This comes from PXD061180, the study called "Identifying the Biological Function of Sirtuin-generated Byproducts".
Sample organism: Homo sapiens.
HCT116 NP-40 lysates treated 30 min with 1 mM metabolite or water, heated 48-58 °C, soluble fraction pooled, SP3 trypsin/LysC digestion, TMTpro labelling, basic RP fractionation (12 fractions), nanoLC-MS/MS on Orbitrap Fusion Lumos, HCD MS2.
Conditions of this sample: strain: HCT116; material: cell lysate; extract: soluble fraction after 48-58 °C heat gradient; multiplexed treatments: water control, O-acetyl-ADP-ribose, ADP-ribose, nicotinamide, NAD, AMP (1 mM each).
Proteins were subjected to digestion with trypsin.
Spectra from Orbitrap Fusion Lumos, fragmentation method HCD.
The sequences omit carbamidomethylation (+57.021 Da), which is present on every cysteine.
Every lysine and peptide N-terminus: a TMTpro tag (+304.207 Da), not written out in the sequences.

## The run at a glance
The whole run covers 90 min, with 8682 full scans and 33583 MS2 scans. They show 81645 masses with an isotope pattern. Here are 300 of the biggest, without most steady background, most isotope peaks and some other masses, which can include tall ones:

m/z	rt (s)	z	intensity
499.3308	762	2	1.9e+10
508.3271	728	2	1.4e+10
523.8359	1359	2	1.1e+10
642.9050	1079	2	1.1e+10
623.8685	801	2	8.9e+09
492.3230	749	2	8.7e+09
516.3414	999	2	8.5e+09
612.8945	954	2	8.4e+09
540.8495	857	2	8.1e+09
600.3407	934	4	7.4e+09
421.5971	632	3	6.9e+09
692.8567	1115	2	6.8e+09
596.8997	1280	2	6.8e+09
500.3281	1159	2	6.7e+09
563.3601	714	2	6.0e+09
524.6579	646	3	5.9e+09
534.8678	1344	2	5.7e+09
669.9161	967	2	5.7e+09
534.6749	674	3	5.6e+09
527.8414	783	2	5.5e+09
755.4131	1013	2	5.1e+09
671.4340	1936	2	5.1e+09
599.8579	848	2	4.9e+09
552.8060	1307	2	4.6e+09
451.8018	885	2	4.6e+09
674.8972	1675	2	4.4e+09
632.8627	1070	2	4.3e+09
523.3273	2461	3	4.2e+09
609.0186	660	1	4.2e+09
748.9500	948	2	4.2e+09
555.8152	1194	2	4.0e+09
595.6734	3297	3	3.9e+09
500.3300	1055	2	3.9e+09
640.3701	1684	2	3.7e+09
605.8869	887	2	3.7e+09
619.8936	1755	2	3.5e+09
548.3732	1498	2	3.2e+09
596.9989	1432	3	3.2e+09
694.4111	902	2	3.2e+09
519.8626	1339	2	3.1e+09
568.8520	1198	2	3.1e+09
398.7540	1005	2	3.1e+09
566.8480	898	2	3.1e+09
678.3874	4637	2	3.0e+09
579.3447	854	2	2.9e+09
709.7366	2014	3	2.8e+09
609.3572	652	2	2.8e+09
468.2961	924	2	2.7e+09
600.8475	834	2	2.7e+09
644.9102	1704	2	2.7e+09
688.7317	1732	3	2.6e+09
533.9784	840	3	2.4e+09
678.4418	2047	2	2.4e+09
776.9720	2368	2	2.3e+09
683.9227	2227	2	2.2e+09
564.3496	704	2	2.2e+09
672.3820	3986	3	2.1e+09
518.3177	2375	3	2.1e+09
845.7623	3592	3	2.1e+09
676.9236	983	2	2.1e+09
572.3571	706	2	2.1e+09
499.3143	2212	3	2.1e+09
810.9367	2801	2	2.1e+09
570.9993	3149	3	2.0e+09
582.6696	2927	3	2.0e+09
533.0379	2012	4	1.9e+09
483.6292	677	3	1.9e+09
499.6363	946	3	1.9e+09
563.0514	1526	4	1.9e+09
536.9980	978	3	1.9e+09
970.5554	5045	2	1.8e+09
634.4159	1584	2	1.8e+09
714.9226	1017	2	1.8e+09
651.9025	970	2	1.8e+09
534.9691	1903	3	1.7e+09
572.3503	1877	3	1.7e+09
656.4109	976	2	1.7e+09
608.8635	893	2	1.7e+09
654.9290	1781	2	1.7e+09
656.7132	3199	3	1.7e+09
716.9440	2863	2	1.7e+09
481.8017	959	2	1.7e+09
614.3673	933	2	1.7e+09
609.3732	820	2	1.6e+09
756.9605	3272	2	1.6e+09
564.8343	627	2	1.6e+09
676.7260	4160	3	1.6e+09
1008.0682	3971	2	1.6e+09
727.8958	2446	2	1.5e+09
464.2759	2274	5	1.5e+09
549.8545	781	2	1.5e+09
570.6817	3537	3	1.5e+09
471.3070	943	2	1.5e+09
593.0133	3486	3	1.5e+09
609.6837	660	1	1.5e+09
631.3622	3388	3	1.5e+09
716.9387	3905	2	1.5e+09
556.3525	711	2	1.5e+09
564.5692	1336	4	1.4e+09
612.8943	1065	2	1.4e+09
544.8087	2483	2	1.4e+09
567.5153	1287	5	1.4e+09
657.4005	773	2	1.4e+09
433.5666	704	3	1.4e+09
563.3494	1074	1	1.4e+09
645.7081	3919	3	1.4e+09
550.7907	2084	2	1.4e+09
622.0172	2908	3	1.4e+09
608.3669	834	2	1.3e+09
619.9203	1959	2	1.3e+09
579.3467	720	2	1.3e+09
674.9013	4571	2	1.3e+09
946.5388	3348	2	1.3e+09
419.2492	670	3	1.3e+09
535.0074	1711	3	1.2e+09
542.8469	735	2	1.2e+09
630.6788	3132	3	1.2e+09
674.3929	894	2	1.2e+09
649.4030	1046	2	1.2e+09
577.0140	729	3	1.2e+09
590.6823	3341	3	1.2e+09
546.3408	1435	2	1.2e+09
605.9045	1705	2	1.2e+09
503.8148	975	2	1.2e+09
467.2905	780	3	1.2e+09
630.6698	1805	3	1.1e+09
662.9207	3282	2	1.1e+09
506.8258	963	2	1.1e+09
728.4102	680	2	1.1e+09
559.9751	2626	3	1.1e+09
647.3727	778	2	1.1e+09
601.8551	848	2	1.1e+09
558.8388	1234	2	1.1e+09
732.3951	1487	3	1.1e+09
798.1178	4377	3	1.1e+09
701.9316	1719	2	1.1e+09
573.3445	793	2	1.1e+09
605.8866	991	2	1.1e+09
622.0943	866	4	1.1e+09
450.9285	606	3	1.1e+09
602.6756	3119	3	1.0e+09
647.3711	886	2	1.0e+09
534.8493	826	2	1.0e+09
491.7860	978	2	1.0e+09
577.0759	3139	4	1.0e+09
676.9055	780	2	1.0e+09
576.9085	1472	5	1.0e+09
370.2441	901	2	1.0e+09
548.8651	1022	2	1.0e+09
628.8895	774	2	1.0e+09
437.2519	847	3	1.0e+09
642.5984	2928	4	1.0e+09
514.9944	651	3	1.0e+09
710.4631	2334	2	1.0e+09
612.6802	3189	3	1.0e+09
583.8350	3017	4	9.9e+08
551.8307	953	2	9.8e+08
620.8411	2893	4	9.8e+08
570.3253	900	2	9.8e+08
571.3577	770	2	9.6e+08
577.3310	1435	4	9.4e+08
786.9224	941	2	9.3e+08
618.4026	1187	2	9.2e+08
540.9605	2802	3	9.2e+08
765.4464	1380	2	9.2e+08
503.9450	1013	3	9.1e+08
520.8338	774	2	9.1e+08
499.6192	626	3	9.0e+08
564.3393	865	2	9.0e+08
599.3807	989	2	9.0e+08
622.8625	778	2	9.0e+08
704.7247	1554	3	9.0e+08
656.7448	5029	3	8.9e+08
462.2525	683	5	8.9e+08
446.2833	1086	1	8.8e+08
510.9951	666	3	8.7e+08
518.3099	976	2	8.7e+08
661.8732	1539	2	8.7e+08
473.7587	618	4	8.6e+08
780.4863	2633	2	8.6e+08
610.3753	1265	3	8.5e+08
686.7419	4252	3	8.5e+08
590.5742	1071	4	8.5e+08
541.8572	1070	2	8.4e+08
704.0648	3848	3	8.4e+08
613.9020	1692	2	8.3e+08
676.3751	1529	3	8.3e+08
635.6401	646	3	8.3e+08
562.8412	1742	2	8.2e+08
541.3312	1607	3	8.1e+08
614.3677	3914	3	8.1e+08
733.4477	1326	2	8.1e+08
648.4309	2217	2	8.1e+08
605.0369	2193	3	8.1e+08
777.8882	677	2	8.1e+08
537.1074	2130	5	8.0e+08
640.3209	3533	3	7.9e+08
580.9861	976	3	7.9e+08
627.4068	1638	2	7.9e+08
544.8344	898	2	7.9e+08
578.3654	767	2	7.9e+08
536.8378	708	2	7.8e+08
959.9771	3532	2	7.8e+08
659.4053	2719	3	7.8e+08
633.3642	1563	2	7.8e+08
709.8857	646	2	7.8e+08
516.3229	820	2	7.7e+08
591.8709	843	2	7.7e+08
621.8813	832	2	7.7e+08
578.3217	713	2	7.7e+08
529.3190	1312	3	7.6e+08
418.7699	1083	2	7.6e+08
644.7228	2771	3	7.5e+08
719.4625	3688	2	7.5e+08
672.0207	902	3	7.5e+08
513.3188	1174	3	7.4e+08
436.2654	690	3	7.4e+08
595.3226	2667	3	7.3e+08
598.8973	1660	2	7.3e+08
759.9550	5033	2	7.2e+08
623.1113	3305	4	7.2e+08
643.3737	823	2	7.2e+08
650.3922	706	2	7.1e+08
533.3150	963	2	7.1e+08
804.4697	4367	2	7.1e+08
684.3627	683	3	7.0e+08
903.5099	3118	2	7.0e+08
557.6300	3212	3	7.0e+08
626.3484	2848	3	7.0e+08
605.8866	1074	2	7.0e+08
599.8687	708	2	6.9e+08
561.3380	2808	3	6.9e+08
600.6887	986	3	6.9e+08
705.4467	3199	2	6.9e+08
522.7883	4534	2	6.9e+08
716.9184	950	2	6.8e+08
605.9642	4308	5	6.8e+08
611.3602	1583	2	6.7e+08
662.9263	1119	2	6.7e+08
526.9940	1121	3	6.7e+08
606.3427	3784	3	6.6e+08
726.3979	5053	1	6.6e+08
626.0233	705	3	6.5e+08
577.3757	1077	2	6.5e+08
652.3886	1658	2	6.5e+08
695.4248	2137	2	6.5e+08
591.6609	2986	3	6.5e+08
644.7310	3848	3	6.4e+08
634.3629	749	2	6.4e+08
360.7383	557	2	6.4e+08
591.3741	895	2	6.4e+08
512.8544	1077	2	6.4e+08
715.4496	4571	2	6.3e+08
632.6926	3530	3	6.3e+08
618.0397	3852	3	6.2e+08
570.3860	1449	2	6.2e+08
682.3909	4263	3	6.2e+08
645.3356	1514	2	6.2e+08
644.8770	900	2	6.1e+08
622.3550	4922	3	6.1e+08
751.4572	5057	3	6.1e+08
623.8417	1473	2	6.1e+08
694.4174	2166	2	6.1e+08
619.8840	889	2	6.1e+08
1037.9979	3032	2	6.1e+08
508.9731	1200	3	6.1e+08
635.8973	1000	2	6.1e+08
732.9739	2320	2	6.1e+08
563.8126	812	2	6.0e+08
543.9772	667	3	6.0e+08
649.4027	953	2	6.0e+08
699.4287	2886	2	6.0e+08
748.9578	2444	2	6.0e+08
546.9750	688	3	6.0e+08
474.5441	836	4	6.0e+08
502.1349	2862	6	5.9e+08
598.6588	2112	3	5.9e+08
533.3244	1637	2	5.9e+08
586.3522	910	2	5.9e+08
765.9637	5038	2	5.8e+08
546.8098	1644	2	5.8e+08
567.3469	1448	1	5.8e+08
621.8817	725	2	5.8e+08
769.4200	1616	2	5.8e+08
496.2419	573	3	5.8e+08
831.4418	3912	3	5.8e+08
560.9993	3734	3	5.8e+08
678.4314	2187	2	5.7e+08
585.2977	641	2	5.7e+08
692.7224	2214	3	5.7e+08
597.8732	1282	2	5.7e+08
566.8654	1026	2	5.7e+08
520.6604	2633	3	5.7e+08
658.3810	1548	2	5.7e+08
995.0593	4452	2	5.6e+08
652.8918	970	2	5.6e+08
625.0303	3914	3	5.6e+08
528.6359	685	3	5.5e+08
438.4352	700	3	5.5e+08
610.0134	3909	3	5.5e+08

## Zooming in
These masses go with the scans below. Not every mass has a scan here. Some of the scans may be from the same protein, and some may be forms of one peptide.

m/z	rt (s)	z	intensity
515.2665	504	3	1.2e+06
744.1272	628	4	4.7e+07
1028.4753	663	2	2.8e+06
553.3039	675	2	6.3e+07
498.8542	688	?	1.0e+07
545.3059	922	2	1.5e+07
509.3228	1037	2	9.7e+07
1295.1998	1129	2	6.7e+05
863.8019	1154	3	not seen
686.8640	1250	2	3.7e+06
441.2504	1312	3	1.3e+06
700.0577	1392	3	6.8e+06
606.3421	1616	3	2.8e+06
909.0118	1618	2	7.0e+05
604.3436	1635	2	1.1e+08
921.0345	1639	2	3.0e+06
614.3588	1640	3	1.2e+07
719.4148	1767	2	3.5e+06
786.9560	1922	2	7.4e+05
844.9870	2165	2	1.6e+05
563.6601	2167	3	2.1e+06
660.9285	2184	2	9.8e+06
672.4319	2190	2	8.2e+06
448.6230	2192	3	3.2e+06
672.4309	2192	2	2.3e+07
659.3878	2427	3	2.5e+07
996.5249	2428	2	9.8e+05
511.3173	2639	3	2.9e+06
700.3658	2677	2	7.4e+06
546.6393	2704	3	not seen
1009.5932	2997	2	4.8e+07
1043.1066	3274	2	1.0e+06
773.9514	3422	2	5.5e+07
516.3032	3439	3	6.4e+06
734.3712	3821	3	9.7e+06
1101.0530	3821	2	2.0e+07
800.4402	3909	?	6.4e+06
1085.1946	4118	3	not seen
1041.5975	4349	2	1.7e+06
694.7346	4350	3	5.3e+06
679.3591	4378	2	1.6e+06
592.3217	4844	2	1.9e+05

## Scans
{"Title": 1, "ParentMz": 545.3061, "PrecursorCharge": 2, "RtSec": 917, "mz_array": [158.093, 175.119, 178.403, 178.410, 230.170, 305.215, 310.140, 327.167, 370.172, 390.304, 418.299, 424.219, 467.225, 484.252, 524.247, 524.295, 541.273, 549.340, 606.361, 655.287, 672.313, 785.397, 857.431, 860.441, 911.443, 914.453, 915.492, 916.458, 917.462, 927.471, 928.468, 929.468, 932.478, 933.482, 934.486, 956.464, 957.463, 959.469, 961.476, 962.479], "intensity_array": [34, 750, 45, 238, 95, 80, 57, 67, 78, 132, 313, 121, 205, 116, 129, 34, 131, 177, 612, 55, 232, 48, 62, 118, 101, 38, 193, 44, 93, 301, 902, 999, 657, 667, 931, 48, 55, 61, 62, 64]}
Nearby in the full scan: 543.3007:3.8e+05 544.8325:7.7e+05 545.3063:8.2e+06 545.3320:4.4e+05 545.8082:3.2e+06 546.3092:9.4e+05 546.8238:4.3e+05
Interpretation: IMGPPDR (high)
Matched peaks: 175.12 -> y1 | 484.25 -> y4 | 541.27 -> y5 | 672.31 -> y6 | 418.30 -> b1 | 549.34 -> b2 | 606.36 -> b3 | 915.49 -> b6 | 158.09 -> y1-NH3 | 370.17 -> y3-NH3 | 467.23 -> y4-NH3 | 524.25 -> y5-NH3 | 655.29 -> y6-NH3 | 390.30 -> a1 | 310.14 -> internal-PPD | 305.22 -> intact tag

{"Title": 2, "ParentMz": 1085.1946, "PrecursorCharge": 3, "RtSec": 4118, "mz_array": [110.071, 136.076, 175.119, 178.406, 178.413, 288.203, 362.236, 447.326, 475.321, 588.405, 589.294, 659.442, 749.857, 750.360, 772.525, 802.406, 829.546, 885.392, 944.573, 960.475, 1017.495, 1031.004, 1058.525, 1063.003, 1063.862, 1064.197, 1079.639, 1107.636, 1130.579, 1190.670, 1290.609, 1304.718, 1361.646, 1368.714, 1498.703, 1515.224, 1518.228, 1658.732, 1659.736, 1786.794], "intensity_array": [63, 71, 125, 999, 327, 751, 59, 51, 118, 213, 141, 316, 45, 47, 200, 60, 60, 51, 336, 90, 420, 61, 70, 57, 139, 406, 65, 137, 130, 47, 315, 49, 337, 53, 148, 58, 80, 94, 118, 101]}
Interpretation: GLLALGDYM(+15.99)NVQCHACIGGTNVGEDIR (very high)
Matched peaks: 175.12 -> y1 | 288.20 -> y2 | 589.29 -> y5 | 802.41 -> y7 | 960.48 -> y9 | 1017.50 -> y10 | 1130.58 -> y11 | 1290.61 -> y12 | 1361.65 -> y13 | 1498.70 -> y14 | 749.86 -> y14 2+ | 1658.73 -> y15 | 1786.79 -> y16 | 362.24 -> b1 | 475.32 -> b2 | 588.41 -> b3 | 659.44 -> b4 | 772.53 -> b5 | 829.55 -> b6 | 944.57 -> b7 | 1107.64 -> b8 | 1368.71 -> b10 | 885.39 -> y16-NH3 2+ | 1190.67 -> b9-CH4SO | 1304.72 -> b10-CH4SO | 447.33 -> a2 | 1079.64 -> a8 | 1063.86 -> precursor-CH4SO 3+ | 110.07 -> imm. H | 136.08 -> imm. Y | 750.36 -> y14 2+ iso1 | 1064.20 -> precursor-CH4SO 3+ iso1 | 1659.74 -> y15 iso1

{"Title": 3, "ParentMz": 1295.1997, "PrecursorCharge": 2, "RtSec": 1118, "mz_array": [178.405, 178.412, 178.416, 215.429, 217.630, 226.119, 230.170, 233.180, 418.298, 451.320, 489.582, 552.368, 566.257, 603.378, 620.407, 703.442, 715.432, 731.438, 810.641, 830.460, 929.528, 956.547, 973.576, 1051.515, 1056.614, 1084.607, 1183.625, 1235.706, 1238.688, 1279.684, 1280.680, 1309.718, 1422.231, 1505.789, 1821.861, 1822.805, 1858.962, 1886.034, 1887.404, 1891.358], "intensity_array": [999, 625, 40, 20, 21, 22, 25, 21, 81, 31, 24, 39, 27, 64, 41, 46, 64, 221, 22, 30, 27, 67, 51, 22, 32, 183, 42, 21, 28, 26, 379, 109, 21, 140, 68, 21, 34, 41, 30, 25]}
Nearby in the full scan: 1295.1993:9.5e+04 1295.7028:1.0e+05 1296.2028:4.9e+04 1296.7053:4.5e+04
Interpretation: IGQQPQQPGAPPQQDYTK (very high)
Matched peaks: 451.32 -> y1 | 552.37 -> y2 | 715.43 -> y3 | 830.46 -> y4 | 1183.63 -> y7 | 1280.68 -> y8 | 1505.79 -> y11 | 1858.96 -> y14 | 418.30 -> b1 | 603.38 -> b3 | 731.44 -> b4 | 956.55 -> b6 | 1084.61 -> b7 | 1238.69 -> b9 | 1309.72 -> b10 | 703.44 -> a4 | 1056.61 -> a7 | 226.12 -> internal-PGA | 566.26 -> internal-PPQQD

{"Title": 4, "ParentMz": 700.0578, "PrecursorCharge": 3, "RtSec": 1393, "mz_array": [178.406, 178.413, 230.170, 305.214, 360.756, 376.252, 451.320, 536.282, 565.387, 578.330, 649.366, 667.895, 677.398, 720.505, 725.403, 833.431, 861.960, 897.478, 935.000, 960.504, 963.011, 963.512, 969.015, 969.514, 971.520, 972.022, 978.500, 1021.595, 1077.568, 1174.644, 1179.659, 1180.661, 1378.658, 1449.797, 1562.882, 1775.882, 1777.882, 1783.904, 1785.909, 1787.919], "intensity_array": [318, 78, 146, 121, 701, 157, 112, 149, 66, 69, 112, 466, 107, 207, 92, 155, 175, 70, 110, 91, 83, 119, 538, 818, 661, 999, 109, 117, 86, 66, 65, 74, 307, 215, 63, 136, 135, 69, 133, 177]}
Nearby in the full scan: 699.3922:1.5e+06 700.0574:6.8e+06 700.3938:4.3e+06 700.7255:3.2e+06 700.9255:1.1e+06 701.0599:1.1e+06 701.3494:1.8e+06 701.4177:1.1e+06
Interpretation: ACIGGTNVGEDIRK (very high)
Matched peaks: 451.32 -> y1 | 720.51 -> y3 | 360.76 -> y3 2+ | 1021.60 -> y6 | 1449.80 -> y11 | 725.40 -> y11 2+ | 1562.88 -> y12 | 861.96 -> y13 2+ | 376.25 -> b1 | 536.28 -> b2 | 649.37 -> b3 | 978.50 -> b7 | 1077.57 -> b8 | 1378.66 -> b11 | 305.21 -> intact tag

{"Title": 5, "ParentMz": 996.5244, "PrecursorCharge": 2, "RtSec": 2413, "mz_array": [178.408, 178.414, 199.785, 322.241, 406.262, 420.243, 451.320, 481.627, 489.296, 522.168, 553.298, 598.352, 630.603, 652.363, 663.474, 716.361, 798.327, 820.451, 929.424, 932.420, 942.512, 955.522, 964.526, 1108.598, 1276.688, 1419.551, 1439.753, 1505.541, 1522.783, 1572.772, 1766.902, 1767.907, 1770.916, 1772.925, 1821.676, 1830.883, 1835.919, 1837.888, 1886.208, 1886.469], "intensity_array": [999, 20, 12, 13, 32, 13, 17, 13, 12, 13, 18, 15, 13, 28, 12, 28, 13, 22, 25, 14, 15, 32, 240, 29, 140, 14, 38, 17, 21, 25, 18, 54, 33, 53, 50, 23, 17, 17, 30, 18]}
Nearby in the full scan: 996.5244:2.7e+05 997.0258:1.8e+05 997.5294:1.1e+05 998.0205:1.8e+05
Interpretation: TM(+15.99)YPAPVTSSVYLSR (moderate)
Matched peaks: 1108.60 -> y10 | 1276.69 -> y12 | 1439.75 -> y13 | 406.26 -> b1 | 553.30 -> b2 | 716.36 -> b3 | 1522.78 -> y14-CH4SO | 489.30 -> b2-CH4SO | 652.36 -> b3-CH4SO | 820.45 -> b5-CH4SO | 964.53 -> precursor-CH4SO 2+

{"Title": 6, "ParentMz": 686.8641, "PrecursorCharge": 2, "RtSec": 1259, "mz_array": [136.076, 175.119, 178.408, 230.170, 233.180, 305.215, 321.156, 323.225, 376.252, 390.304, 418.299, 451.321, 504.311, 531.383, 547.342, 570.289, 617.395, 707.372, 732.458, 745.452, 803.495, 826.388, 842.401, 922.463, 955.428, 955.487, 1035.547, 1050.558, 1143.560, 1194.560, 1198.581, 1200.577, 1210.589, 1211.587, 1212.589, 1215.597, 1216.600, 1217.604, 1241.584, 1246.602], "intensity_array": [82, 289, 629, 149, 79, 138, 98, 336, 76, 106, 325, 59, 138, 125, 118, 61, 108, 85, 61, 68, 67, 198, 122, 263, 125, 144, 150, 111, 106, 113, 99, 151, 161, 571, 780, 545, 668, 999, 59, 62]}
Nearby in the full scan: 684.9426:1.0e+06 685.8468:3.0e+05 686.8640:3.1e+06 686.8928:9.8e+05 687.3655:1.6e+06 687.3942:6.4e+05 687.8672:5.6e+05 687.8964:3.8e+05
Interpretation: LECTNLYR (very high)
Matched peaks: 175.12 -> y1 | 826.39 -> y6 | 955.43 -> y7 | 418.30 -> b1 | 547.34 -> b2 | 707.37 -> b3 | 922.46 -> b5 | 1035.55 -> b6 | 321.16 -> y2-NH3 | 390.30 -> a1 | 136.08 -> imm. Y | 305.22 -> intact tag

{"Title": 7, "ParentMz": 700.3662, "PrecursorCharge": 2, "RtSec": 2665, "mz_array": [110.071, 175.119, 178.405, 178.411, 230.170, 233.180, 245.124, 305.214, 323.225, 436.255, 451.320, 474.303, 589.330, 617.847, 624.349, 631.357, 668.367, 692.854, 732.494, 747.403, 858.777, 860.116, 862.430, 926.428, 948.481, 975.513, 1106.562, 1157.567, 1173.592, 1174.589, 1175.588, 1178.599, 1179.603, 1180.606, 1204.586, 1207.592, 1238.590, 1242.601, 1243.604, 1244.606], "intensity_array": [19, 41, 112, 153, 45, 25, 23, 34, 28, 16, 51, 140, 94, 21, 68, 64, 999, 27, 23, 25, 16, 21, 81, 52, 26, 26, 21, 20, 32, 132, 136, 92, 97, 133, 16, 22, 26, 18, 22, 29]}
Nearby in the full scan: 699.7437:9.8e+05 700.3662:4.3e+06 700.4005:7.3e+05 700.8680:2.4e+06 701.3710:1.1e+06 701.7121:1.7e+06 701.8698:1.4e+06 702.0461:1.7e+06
Interpretation: M(+15.99)MLDDIVSR (low); alternatively MM(+15.99)LDDIVSR (low)
These differ only in where the modification sits.
Matched peaks under the best match: 175.12 -> y1 | 474.30 -> y4 | 589.33 -> y5 | 948.48 -> y8 | 926.43 -> b5 | 245.12 -> y2-NH3 | 747.40 -> b4-CH4SO | 862.43 -> b5-CH4SO | 975.51 -> b6-CH4SO | 1207.59 -> b8-H2O | 668.37 -> precursor-CH4SO 2+ | 305.21 -> intact tag

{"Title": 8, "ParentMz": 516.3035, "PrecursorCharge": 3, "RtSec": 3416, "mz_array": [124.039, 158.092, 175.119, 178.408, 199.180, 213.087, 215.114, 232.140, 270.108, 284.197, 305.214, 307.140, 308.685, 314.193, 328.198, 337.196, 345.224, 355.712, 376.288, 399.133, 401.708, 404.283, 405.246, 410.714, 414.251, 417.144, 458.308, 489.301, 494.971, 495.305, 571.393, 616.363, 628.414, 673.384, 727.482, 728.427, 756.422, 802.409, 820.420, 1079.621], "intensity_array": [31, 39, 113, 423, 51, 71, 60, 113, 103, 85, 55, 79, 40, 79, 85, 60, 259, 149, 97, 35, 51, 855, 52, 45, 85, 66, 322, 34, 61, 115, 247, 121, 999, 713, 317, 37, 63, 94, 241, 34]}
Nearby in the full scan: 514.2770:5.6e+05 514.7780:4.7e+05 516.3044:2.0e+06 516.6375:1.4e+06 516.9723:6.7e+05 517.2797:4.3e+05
Interpretation: VPDGM(+15.99)VGLIIGR (very high)
Matched peaks: 175.12 -> y1 | 232.14 -> y2 | 345.22 -> y3 | 458.31 -> y4 | 571.39 -> y5 | 628.41 -> y6 | 727.48 -> y7 | 404.28 -> b1 | 616.36 -> b3 | 673.38 -> b4 | 820.42 -> b5 | 158.09 -> y1-NH3 | 215.11 -> y2-NH3 | 328.20 -> y3-NH3 | 1079.62 -> y11-CH4SO | 756.42 -> b5-CH4SO | 802.41 -> b5-H2O | 376.29 -> a1 | 494.97 -> precursor-CH4SO 3+ | 213.09 -> internal-PD | 270.11 -> internal-PDG | 284.20 -> internal-GLI | 417.14 -> internal-PDGM(+15.99) | 305.21 -> intact tag

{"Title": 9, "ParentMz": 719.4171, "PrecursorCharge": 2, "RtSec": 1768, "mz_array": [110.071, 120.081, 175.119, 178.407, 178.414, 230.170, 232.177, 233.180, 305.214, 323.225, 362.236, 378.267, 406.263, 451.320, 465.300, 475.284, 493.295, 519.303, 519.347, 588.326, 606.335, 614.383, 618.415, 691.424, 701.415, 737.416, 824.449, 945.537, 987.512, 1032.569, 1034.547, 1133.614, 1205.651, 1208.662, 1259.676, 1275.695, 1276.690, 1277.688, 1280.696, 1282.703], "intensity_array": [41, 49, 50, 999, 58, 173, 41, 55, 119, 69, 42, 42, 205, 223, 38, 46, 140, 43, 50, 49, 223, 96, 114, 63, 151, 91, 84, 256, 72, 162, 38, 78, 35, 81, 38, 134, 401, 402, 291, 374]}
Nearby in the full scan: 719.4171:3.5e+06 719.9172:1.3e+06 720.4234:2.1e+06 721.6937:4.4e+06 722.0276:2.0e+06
Interpretation: TSPFSYK (very high)
Matched peaks: 451.32 -> y1 | 614.38 -> y2 | 701.42 -> y3 | 945.54 -> y5 | 1032.57 -> y6 | 406.26 -> b1 | 493.30 -> b2 | 737.42 -> b4 | 824.45 -> b5 | 987.51 -> b6 | 475.28 -> b2-H2O | 378.27 -> a1 | 465.30 -> a2 | 120.08 -> imm. F | 305.21 -> intact tag

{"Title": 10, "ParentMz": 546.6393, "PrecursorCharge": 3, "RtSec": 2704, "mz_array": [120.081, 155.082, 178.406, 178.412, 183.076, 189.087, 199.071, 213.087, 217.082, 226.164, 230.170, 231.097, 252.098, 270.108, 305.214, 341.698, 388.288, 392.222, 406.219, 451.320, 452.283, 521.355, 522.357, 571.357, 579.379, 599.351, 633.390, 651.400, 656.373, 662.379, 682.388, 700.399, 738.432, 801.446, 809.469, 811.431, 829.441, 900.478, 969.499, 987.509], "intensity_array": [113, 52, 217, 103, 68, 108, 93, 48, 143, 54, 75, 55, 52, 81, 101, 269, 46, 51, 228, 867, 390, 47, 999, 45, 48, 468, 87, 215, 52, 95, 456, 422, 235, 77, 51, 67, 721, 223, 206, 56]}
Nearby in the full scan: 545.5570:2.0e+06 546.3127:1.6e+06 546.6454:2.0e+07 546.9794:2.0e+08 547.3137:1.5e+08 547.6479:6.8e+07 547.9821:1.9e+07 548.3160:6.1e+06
Interpretation: FFTEASEAK (very high)
Matched peaks: 451.32 -> y1 | 226.16 -> y1 2+ | 522.36 -> y2 | 651.40 -> y3 | 738.43 -> y4 | 809.47 -> y5 | 452.28 -> b1 | 599.35 -> b2 | 700.40 -> b3 | 829.44 -> b4 | 900.48 -> b5 | 987.51 -> b6 | 633.39 -> y3-H2O | 682.39 -> b3-H2O | 811.43 -> b4-H2O | 969.50 -> b6-H2O | 571.36 -> a2 | 801.45 -> a4 | 189.09 -> internal-SE-CO | 199.07 -> internal-SE-H2O | 213.09 -> internal-TE-H2O | 217.08 -> internal-SE | 231.10 -> internal-TE | 120.08 -> imm. F | 305.21 -> intact tag

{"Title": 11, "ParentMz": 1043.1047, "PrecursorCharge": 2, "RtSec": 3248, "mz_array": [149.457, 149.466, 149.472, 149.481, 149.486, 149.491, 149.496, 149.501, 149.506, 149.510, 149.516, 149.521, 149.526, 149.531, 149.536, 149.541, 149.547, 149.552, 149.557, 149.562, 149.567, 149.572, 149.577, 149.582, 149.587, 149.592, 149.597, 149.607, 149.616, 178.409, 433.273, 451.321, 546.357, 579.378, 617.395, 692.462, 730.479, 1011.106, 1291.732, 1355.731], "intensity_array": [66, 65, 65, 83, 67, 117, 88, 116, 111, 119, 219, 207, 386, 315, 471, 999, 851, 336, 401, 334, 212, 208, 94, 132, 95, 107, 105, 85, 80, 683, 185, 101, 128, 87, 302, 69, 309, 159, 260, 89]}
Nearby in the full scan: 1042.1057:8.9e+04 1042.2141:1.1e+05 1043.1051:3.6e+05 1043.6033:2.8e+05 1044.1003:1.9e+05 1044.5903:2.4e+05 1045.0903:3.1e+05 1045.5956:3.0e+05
Interpretation: QIALPM(+15.99)YQQLQK (high)
Matched peaks: 451.32 -> y1 | 579.38 -> y2 | 692.46 -> y3 | 1355.73 -> y8 | 433.27 -> b1 | 546.36 -> b2 | 617.40 -> b3 | 730.48 -> b4 | 1291.73 -> y8-CH4SO | 1011.11 -> precursor-CH4SO 2+

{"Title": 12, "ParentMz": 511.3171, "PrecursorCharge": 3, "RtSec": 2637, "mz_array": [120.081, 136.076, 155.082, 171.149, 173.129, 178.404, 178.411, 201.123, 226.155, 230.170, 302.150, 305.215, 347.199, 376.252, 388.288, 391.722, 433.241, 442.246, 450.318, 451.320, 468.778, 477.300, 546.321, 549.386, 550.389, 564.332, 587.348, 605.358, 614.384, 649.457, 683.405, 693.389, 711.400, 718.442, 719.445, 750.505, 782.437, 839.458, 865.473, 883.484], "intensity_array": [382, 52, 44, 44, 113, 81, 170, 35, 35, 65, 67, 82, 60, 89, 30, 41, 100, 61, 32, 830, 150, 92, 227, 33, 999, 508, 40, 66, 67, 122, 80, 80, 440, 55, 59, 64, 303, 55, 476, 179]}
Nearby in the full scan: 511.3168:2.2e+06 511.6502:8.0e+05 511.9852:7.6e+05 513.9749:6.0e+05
Interpretation: ATSFATVVK (very high)
Matched peaks: 451.32 -> y1 | 550.39 -> y2 | 649.46 -> y3 | 750.51 -> y4 | 376.25 -> b1 | 477.30 -> b2 | 564.33 -> b3 | 711.40 -> b4 | 782.44 -> b5 | 883.48 -> b6 | 546.32 -> b3-H2O | 693.39 -> b4-H2O | 865.47 -> b6-H2O | 683.41 -> a4 | 173.13 -> internal-TV-CO | 201.12 -> internal-TV | 120.08 -> imm. F | 305.22 -> intact tag

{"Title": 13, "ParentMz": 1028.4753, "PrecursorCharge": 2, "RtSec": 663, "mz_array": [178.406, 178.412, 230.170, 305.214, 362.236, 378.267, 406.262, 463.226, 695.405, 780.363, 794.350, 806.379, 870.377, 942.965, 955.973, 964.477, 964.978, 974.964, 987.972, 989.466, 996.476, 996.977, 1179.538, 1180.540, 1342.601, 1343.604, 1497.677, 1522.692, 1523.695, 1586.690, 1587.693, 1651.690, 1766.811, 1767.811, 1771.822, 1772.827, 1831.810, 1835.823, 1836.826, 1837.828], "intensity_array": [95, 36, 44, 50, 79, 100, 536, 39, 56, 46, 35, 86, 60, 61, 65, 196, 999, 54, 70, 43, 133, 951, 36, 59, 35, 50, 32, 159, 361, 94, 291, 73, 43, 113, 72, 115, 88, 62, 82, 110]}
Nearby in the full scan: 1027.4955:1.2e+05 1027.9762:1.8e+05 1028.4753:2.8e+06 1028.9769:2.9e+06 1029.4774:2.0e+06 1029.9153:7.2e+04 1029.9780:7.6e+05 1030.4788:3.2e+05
Interpretation: TPM(+15.99)YGSQTPM(+15.99)YGSGSR (low)
Matched peaks: 463.23 -> y5 | 870.38 -> y8 | 406.26 -> b1 | 806.38 -> y8-CH4SO | 1179.54 -> y12-CH4SO | 1342.60 -> y13-CH4SO | 1586.69 -> y15-CH4SO | 378.27 -> a1 | 996.48 -> precursor-CH4SO 2+ | 305.21 -> intact tag | 1343.60 -> y13-CH4SO iso1

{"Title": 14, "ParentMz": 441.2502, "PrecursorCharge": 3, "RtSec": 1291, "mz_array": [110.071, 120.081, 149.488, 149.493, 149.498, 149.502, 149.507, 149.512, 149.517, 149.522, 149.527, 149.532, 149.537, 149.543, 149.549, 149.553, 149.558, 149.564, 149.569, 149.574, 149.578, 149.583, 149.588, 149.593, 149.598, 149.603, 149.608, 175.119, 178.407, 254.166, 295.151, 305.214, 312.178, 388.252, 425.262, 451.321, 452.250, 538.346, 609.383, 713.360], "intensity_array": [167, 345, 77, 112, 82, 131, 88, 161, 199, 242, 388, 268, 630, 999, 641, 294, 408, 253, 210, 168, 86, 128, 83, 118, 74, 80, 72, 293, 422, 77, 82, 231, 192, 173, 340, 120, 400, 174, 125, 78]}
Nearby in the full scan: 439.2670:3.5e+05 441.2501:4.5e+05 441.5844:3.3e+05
Interpretation: M(+15.99)FNALIHR (very high)
Matched peaks: 175.12 -> y1 | 312.18 -> y2 | 425.26 -> y3 | 538.35 -> y4 | 609.38 -> y5 | 452.25 -> b1 | 713.36 -> b3 | 295.15 -> y2-NH3 | 110.07 -> imm. H | 120.08 -> imm. F | 305.21 -> intact tag

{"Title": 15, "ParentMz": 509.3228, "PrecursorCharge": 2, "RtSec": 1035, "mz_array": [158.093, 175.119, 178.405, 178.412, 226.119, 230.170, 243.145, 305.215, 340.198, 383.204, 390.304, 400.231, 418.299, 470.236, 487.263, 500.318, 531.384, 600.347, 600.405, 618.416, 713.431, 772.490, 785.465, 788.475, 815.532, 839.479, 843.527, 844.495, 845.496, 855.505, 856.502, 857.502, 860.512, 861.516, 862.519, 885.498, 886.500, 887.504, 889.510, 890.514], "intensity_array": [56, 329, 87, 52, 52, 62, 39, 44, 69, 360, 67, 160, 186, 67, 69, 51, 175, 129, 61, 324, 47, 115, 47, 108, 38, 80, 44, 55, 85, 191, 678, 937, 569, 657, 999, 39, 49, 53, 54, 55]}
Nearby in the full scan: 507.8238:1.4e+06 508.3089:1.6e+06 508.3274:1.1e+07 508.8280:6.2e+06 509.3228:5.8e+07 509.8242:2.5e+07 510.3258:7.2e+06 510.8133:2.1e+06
Interpretation: LLSPGAR (very high)
Matched peaks: 175.12 -> y1 | 400.23 -> y4 | 487.26 -> y5 | 600.35 -> y6 | 418.30 -> b1 | 531.38 -> b2 | 618.42 -> b3 | 772.49 -> b5 | 843.53 -> b6 | 158.09 -> y1-NH3 | 383.20 -> y4-NH3 | 470.24 -> y5-NH3 | 600.41 -> b3-H2O | 390.30 -> a1 | 815.53 -> a6 | 500.32 -> precursor-H2O 2+ | 226.12 -> internal-PGA | 305.22 -> intact tag

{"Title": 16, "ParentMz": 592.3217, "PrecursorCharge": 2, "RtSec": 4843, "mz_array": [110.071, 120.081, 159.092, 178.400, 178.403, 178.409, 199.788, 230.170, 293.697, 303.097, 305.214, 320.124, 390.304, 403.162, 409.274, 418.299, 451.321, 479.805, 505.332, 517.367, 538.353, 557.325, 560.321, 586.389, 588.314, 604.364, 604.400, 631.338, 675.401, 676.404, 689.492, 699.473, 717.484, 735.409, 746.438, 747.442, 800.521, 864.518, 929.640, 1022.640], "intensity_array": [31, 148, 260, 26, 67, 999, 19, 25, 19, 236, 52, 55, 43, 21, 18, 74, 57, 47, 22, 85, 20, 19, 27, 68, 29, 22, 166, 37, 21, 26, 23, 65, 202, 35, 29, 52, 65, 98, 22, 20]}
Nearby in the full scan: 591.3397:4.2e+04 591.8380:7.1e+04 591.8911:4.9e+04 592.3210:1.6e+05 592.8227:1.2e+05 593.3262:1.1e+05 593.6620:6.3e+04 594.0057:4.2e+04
Interpretation: IVSLM(+15.99)WD (very high)
Matched peaks: 320.12 -> y2 | 418.30 -> b1 | 517.37 -> b2 | 604.40 -> b3 | 717.48 -> b4 | 864.52 -> b5 | 403.16 -> y3-CH4SO | 586.39 -> b3-H2O | 699.47 -> b4-H2O | 800.52 -> b5-CH4SO | 390.30 -> a1 | 689.49 -> a4 | 560.32 -> precursor-CH4SO 2+ | 159.09 -> imm. W | 305.21 -> intact tag

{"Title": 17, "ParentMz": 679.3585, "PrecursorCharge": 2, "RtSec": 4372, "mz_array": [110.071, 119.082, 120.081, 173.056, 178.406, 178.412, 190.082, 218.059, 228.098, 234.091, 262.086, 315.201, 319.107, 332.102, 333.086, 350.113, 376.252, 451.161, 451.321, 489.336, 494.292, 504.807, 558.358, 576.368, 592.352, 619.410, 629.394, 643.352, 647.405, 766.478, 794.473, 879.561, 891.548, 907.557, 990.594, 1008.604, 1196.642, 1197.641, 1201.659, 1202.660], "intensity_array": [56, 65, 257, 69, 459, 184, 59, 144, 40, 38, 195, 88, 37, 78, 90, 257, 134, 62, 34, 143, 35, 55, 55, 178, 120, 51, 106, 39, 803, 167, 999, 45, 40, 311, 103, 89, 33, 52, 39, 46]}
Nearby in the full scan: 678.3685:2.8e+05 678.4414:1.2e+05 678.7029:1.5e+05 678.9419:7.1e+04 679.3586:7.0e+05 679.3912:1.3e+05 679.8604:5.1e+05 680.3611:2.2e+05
Interpretation: ALSAFLTCGN (very high)
Matched peaks: 190.08 -> y2 | 350.11 -> y3 | 451.16 -> y4 | 376.25 -> b1 | 489.34 -> b2 | 576.37 -> b3 | 647.41 -> b4 | 794.47 -> b5 | 907.56 -> b6 | 1008.60 -> b7 | 173.06 -> y2-NH3 | 332.10 -> y3-H2O | 333.09 -> y3-NH3 | 558.36 -> b3-H2O | 629.39 -> b4-H2O | 990.59 -> b7-H2O | 619.41 -> a4 | 766.48 -> a5 | 879.56 -> a6 | 218.06 -> internal-CG | 234.09 -> internal-TC-CO | 262.09 -> internal-TC | 319.11 -> internal-TCG | 120.08 -> imm. F

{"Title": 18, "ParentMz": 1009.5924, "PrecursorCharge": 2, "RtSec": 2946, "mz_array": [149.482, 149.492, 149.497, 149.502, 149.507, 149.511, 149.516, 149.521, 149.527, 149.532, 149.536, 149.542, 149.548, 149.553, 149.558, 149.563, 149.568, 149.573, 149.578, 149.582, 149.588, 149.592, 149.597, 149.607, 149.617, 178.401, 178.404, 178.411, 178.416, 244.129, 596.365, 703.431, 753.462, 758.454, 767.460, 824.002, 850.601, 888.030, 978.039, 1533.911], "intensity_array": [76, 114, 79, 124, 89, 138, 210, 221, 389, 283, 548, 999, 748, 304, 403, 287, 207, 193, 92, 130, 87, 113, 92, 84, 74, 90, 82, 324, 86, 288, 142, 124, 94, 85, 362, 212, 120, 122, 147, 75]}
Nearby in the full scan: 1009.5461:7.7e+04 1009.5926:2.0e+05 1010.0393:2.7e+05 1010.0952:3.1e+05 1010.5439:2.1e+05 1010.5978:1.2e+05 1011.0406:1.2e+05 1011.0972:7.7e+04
Interpretation: LKPEDITQIQPQ (moderate)
Matched peaks: 244.13 -> y2 | 850.60 -> b2 | 703.43 -> b7 2+ | 1533.91 -> b8 | 767.46 -> b8 2+ | 824.00 -> b9 2+ | 888.03 -> b10 2+ | 758.45 -> b8-H2O 2+

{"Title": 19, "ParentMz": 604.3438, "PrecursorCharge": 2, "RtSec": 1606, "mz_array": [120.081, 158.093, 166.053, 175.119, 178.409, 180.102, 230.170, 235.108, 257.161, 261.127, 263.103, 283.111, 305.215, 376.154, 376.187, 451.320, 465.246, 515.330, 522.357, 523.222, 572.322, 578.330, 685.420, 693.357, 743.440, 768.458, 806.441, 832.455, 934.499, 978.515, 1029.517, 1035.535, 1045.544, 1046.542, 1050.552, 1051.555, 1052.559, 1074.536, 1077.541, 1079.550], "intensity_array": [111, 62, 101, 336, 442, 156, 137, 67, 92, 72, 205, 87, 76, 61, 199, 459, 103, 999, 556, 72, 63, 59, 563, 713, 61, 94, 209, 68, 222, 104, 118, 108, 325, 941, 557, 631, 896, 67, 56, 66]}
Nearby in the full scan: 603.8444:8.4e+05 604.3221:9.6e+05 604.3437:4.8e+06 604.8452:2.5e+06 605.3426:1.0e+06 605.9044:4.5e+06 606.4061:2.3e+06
Interpretation: CLDIQVR (very high)
Matched peaks: 175.12 -> y1 | 515.33 -> y4 | 743.44 -> y6 | 465.25 -> b1 | 578.33 -> b2 | 693.36 -> b3 | 806.44 -> b4 | 934.50 -> b5 | 158.09 -> y1-NH3 | 257.16 -> y2-NH3 | 305.22 -> intact tag

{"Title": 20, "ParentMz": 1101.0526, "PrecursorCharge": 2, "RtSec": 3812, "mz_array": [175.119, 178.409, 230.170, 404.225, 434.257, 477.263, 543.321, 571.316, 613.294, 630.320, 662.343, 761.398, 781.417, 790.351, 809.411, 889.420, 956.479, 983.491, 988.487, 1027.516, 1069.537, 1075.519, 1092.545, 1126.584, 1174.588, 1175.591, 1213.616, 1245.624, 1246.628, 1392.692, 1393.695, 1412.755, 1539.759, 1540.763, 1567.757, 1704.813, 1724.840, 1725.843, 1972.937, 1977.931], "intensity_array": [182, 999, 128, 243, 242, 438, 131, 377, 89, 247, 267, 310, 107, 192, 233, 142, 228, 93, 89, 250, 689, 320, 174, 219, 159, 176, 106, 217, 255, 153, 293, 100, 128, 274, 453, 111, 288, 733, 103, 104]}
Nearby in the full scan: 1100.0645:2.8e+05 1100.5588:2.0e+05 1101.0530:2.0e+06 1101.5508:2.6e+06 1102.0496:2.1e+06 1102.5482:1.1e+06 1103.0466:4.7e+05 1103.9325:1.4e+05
Interpretation: GDGQFFAVSVVCPETGAR (very high)
Matched peaks: 175.12 -> y1 | 404.23 -> y4 | 630.32 -> y6 | 790.35 -> y7 | 889.42 -> y8 | 988.49 -> y9 | 1075.52 -> y10 | 1174.59 -> y11 | 1245.62 -> y12 | 1392.69 -> y13 | 1539.76 -> y14 | 1724.84 -> y16 | 477.26 -> b2 | 662.34 -> b4 | 809.41 -> b5 | 956.48 -> b6 | 1027.52 -> b7 | 1126.58 -> b8 | 1213.62 -> b9 | 613.29 -> y6-NH3 | 781.42 -> a5 | 1092.55 -> precursor-NH3 2+ | 1175.59 -> y11 iso1 | 1246.63 -> y12 iso1

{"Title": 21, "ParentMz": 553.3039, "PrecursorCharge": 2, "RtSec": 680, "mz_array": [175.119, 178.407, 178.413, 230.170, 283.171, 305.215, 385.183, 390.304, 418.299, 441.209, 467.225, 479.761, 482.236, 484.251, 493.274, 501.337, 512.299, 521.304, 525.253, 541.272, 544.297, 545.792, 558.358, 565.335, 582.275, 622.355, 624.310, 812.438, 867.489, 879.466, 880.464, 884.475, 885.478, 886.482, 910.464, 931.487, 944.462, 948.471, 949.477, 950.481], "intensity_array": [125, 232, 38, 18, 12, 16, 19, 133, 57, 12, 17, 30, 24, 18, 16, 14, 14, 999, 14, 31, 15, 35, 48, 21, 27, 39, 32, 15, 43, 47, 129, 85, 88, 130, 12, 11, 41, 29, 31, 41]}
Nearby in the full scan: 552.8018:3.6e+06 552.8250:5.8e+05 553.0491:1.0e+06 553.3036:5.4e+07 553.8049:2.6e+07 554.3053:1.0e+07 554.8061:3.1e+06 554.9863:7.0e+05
Against scan 1, this peptide measures about 16.00 Da heavier. Recurring here: scan 1's b1, y1, y4 and y5. Moved by the same mass: scan 1's b2 to 565.34, b3 to 622.36, b6 to 931.49.
Interpretation: IM(+15.99)GPPDR (low)
Matched peaks: 175.12 -> y1 | 484.25 -> y4 | 541.27 -> y5 | 418.30 -> b1 | 565.34 -> b2 | 622.36 -> b3 | 931.49 -> b6 | 467.23 -> y4-NH3 | 624.31 -> y6-CH4SO | 501.34 -> b2-CH4SO | 558.36 -> b3-CH4SO | 867.49 -> b6-CH4SO | 390.30 -> a1 | 521.30 -> precursor-CH4SO 2+ | 544.30 -> precursor-H2O 2+ | 305.22 -> intact tag

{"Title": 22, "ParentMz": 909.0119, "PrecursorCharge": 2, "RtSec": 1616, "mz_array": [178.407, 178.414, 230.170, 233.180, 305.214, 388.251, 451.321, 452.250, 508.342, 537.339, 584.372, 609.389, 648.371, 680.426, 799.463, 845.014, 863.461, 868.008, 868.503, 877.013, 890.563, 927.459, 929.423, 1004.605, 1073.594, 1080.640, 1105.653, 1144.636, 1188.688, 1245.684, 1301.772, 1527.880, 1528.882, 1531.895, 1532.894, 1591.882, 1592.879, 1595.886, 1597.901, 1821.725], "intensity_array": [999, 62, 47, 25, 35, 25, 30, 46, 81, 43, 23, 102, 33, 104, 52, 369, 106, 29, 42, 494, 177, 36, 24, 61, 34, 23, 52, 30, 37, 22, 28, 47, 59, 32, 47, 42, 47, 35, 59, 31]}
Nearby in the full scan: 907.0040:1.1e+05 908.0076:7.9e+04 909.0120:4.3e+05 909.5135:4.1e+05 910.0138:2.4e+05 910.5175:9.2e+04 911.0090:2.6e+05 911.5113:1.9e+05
Interpretation: M(+15.99)IM(+15.99)TNPIATGK (very high)
Matched peaks: 451.32 -> y1 | 508.34 -> y2 | 609.39 -> y3 | 680.43 -> y4 | 890.56 -> y6 | 1004.61 -> y7 | 1105.65 -> y8 | 452.25 -> b1 | 927.46 -> b5 | 388.25 -> y5-H2O 2+ | 1188.69 -> y9-CH4SO | 1301.77 -> y10-CH4SO | 648.37 -> b3-CH4SO | 863.46 -> b5-CH4SO | 1073.59 -> b7-CH4SO | 1144.64 -> b8-CH4SO | 1245.68 -> b9-CH4SO | 537.34 -> a2 | 877.01 -> precursor-CH4SO 2+ | 305.21 -> intact tag

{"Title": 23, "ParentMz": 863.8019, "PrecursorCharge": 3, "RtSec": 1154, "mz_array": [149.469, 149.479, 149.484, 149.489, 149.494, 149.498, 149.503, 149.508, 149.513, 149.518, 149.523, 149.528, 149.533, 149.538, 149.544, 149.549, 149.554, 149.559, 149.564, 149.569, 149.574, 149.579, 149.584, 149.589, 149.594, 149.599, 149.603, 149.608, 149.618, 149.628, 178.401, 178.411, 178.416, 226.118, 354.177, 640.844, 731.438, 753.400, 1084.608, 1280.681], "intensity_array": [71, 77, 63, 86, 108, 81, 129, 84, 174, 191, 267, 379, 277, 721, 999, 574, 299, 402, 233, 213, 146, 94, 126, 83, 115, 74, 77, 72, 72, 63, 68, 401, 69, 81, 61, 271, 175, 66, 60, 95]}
Same neutral mass as scan 3, at another charge. The peaks in common include that scan's b4, b7 and y8.
Interpretation: IGQQPQQPGAPPQQDYTK (low)
Matched peaks: 1280.68 -> y8 | 640.84 -> y8 2+ | 753.40 -> y11 2+ | 731.44 -> b4 | 1084.61 -> b7

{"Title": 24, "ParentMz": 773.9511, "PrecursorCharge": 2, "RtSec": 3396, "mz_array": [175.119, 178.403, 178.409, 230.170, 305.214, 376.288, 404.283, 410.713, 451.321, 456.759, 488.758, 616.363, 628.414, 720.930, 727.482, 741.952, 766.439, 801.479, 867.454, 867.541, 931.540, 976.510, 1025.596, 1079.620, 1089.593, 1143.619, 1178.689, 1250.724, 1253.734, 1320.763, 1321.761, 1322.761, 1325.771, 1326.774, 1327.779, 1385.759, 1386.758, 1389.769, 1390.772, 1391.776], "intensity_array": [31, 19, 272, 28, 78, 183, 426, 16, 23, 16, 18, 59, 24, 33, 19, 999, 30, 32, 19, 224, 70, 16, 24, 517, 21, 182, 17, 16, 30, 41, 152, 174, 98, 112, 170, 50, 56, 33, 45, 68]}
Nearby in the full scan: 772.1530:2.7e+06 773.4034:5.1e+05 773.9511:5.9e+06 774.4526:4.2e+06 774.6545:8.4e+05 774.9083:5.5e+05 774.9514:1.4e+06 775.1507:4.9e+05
Same neutral mass as scan 8, at another charge and at about the same time. The peaks in common include scan 8's b1, b3, y1, y6 and y7.
Interpretation: VPDGM(+15.99)VGLIIGR (very high)
Matched peaks: 175.12 -> y1 | 628.41 -> y6 | 727.48 -> y7 | 931.54 -> y9 | 1143.62 -> y11 | 404.28 -> b1 | 616.36 -> b3 | 976.51 -> b7 | 1089.59 -> b8 | 867.54 -> y9-CH4SO | 1079.62 -> y11-CH4SO | 1025.60 -> b8-CH4SO | 376.29 -> a1 | 741.95 -> precursor-CH4SO 2+ | 305.21 -> intact tag

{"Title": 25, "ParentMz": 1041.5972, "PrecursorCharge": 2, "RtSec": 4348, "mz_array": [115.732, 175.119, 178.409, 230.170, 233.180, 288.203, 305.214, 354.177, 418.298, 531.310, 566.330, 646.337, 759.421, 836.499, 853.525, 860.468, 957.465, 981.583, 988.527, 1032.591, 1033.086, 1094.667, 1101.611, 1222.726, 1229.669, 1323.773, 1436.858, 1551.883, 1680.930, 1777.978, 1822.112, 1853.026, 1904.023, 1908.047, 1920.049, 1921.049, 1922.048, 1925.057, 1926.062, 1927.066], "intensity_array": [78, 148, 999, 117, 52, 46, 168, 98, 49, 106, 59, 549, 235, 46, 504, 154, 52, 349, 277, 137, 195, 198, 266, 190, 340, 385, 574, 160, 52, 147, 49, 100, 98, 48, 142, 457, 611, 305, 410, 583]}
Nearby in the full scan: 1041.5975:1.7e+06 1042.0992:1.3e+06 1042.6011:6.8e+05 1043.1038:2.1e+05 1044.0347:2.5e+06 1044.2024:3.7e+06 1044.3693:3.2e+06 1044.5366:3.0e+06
Interpretation: PEDITQIQPQQLVLR (very high)
Matched peaks: 175.12 -> y1 | 288.20 -> y2 | 853.53 -> y7 | 981.58 -> y8 | 1094.67 -> y9 | 1222.73 -> y10 | 1323.77 -> y11 | 1436.86 -> y12 | 1551.88 -> y13 | 1680.93 -> y14 | 531.31 -> b2 | 646.34 -> b3 | 759.42 -> b4 | 860.47 -> b5 | 988.53 -> b6 | 1101.61 -> b7 | 1229.67 -> b8 | 836.50 -> y7-NH3 | 1777.98 -> b13-NH3 | 1032.59 -> precursor-H2O 2+ | 1033.09 -> precursor-NH3 2+ | 354.18 -> internal-QPQ | 566.33 -> internal-PQQLV | 305.21 -> intact tag

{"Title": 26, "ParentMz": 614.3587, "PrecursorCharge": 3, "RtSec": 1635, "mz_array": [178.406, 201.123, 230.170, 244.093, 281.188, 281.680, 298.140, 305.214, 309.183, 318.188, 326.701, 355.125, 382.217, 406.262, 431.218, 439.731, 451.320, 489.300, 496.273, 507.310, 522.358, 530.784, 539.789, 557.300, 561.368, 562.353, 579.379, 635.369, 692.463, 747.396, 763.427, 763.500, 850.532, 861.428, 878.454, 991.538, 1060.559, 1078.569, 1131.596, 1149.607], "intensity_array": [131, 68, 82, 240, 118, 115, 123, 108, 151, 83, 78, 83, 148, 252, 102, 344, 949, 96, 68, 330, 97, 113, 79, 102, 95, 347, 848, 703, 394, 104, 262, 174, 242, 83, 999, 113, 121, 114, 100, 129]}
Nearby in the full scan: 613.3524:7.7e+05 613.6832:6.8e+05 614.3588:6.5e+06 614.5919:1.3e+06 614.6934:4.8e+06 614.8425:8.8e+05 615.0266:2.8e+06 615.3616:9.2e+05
Interpretation: TTQQDLSALQK (very high)
Matched peaks: 451.32 -> y1 | 579.38 -> y2 | 692.46 -> y3 | 763.50 -> y4 | 850.53 -> y5 | 406.26 -> b1 | 507.31 -> b2 | 635.37 -> b3 | 763.43 -> b4 | 878.45 -> b5 | 991.54 -> b6 | 1078.57 -> b7 | 1149.61 -> b8 | 561.37 -> y2-H2O | 562.35 -> y2-NH3 | 281.68 -> y2-NH3 2+ | 489.30 -> b2-H2O | 861.43 -> b5-NH3 | 1060.56 -> b7-H2O | 1131.60 -> b8-H2O | 201.12 -> internal-LS | 244.09 -> internal-QD | 305.21 -> intact tag

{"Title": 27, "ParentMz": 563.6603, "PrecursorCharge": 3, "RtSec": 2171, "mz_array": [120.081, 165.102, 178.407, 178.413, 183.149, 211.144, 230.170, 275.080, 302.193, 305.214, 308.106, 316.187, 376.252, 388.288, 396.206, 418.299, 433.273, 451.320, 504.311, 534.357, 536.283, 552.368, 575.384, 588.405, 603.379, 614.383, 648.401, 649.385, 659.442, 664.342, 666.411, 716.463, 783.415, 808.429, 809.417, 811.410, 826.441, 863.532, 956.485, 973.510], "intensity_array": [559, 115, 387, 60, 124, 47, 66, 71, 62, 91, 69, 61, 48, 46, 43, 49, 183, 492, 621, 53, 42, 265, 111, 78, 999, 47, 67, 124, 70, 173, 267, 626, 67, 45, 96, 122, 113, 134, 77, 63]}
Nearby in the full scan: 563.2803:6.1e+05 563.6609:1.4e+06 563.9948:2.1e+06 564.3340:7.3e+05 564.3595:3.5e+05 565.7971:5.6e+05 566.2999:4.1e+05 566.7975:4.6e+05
Interpretation: QAVIFCNTK (very high)
Matched peaks: 451.32 -> y1 | 552.37 -> y2 | 666.41 -> y3 | 826.44 -> y4 | 973.51 -> y5 | 433.27 -> b1 | 504.31 -> b2 | 603.38 -> b3 | 716.46 -> b4 | 863.53 -> b5 | 534.36 -> y2-H2O | 648.40 -> y3-H2O | 649.39 -> y3-NH3 | 808.43 -> y4-H2O | 809.42 -> y4-NH3 | 956.49 -> y5-NH3 | 575.38 -> a3 | 275.08 -> internal-CN | 308.11 -> internal-FC | 120.08 -> imm. F | 305.21 -> intact tag

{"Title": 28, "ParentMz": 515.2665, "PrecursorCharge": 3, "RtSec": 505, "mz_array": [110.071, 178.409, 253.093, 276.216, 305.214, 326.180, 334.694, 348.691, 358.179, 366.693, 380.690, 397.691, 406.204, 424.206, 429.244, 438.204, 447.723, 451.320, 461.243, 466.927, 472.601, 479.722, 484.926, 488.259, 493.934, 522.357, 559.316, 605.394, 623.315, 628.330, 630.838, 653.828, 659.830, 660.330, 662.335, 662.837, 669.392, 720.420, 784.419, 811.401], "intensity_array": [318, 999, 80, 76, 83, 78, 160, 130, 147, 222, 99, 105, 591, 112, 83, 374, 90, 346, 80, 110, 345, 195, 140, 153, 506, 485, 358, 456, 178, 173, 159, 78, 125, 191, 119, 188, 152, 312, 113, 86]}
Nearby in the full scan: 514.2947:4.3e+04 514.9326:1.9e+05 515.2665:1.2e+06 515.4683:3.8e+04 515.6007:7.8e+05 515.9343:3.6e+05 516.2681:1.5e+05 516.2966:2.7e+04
Interpretation: M(+15.99)GNHDM(+15.99)AK (very high)
Matched peaks: 451.32 -> y1 | 522.36 -> y2 | 669.39 -> y3 | 784.42 -> y4 | 461.24 -> y5 2+ | 623.32 -> b3 | 380.69 -> b4 2+ | 438.20 -> b5 2+ | 605.39 -> y3-CH4SO | 720.42 -> y4-CH4SO | 429.24 -> y5-CH4SO 2+ | 559.32 -> b3-CH4SO | 811.40 -> b5-CH4SO | 493.93 -> precursor-CH4SO 3+ | 110.07 -> imm. H | 305.21 -> intact tag

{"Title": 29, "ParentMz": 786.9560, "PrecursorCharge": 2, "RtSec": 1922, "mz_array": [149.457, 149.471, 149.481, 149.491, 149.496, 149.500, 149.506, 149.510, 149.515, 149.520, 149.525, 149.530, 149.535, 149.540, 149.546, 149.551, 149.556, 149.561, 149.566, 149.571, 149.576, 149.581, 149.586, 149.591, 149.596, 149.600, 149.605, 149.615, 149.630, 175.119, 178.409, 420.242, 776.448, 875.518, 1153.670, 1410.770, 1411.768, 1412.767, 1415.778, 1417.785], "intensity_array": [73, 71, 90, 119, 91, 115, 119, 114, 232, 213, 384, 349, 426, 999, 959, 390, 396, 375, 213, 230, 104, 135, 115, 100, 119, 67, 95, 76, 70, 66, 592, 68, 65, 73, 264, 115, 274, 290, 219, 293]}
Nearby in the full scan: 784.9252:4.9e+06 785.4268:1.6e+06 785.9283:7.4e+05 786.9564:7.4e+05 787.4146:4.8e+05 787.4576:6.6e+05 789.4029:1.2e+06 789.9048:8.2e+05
Interpretation: DGSIVVIQNPAR (low)
Matched peaks: 175.12 -> y1 | 1153.67 -> y11 | 420.24 -> b1 | 776.45 -> b5 | 875.52 -> b6

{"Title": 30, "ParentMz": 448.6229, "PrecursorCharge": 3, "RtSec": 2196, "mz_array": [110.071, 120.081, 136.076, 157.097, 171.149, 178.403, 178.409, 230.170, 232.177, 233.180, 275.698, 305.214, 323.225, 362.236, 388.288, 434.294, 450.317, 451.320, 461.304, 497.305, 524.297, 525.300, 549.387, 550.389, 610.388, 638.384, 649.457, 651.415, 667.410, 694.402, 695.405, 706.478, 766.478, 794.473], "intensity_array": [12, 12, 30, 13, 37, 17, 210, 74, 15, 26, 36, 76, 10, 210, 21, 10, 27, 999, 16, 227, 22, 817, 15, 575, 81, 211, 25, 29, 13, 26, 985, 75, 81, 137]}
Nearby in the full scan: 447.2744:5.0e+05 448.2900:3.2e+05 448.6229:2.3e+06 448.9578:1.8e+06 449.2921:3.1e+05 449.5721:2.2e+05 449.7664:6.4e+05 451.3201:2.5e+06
Interpretation: GYIGVVK (very high)
Matched peaks: 451.32 -> y1 | 550.39 -> y2 | 275.70 -> y2 2+ | 649.46 -> y3 | 706.48 -> y4 | 362.24 -> b1 | 525.30 -> b2 | 638.38 -> b3 | 695.41 -> b4 | 794.47 -> b5 | 434.29 -> y1-NH3 | 497.31 -> a2 | 610.39 -> a3 | 667.41 -> a4 | 766.48 -> a5 | 157.10 -> internal-GV | 136.08 -> imm. Y | 305.21 -> intact tag

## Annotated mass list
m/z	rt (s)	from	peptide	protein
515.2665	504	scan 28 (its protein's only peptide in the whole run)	M(+15.99)GNHDM(+15.99)AK	INTS7 (rests on one peptide)
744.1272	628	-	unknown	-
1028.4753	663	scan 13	TPM(+15.99)YGSQTPM(+15.99)YGSGSR (uncertain)	SUPT5H, if the peptide is right
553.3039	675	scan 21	IM(+15.99)GPPDR (uncertain)	KHSRP, if the peptide is right
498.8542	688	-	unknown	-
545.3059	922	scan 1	IMGPPDR	KHSRP
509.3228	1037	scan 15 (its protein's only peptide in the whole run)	LLSPGAR	COMT (rests on one peptide)
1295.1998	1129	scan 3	IGQQPQQPGAPPQQDYTK	KHSRP
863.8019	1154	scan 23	IGQQPQQPGAPPQQDYTK (uncertain)	KHSRP, if the peptide is right
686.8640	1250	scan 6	LECTNLYR	MACF1
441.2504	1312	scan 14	M(+15.99)FNALIHR	MACF1
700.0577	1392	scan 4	ACIGGTNVGEDIRK	EIF4A3
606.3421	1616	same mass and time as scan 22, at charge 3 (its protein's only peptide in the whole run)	M(+15.99)IM(+15.99)TNPIATGK	LMCD1 (rests on one peptide)
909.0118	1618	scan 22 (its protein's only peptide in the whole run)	M(+15.99)IM(+15.99)TNPIATGK	LMCD1 (rests on one peptide)
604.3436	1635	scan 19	CLDIQVR	EIF4A3
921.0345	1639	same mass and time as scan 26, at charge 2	TTQQDLSALQK	MACF1
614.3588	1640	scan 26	TTQQDLSALQK	MACF1
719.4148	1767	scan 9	TSPFSYK	ITGB1
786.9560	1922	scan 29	DGSIVVIQNPAR (uncertain)	CADM4, if the peptide is right
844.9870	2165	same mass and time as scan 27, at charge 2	QAVIFCNTK	EIF4A3
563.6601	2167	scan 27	QAVIFCNTK	EIF4A3
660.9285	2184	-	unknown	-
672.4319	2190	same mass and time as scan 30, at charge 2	GYIGVVK	SUPT5H
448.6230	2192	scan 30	GYIGVVK	SUPT5H
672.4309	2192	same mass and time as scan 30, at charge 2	GYIGVVK	SUPT5H
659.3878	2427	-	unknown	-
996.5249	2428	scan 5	TM(+15.99)YPAPVTSSVYLSR (uncertain)	ELP1, if the peptide is right
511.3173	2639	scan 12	ATSFATVVK	MACF1
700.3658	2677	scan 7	M(+15.99)MLDDIVSR (site uncertain)	KHSRP
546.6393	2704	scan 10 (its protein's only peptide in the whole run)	FFTEASEAK	ARB2A (rests on one peptide)
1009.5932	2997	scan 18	LKPEDITQIQPQ (uncertain)	ITGB1, if the peptide is right
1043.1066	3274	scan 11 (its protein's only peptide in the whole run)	QIALPM(+15.99)YQQLQK	BCCIP (rests on one peptide)
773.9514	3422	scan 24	VPDGM(+15.99)VGLIIGR	KHSRP
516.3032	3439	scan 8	VPDGM(+15.99)VGLIIGR	KHSRP
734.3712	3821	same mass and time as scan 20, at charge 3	GDGQFFAVSVVCPETGAR	ELP1
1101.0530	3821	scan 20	GDGQFFAVSVVCPETGAR	ELP1
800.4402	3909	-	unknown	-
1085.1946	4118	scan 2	GLLALGDYM(+15.99)NVQCHACIGGTNVGEDIR	EIF4A3
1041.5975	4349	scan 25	PEDITQIQPQQLVLR	ITGB1
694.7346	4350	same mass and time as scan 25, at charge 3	PEDITQIQPQQLVLR	ITGB1
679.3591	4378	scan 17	ALSAFLTCGN	ELP1
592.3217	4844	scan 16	IVSLM(+15.99)WD	ELP1

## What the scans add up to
- Scans 1, 3, 7, 8 and 24: 4 peptides of Far upstream element-binding protein 2 (KHSRP, Q92945). These scans cover residues 151-162, 206-214, 372-378 and 629-646 of its 711 residues. Scans 21 and 23 may belong here too.
- Scans 2, 4, 19 and 27: 4 peptides of Eukaryotic initiation factor 4A-III (EIF4A3, P38919). These scans cover residues 99-105, 125-152 and 279-287 of its 411 residues.
- Scans 6, 12, 14 and 26: 4 peptides of Microtubule-actin cross-linking factor 1, isoforms 1/2/3/4/5 (MACF1, Q9UPN3). These scans cover residues 228-235, 521-528, 3644-3654 and 3670-3678 of its 7388 residues.
- Scans 9 and 25: 2 peptides of Integrin beta-1 (ITGB1, P05556). These scans cover residues 108-122 and 214-220 of its 798 residues. Scan 18 may belong here too.
- Scans 16, 17 and 20: 3 peptides of Elongator complex protein 1 (ELP1, O95163). These scans cover residues 202-219, 346-352 and 1018-1027 of its 1332 residues. Scan 5 may belong here too.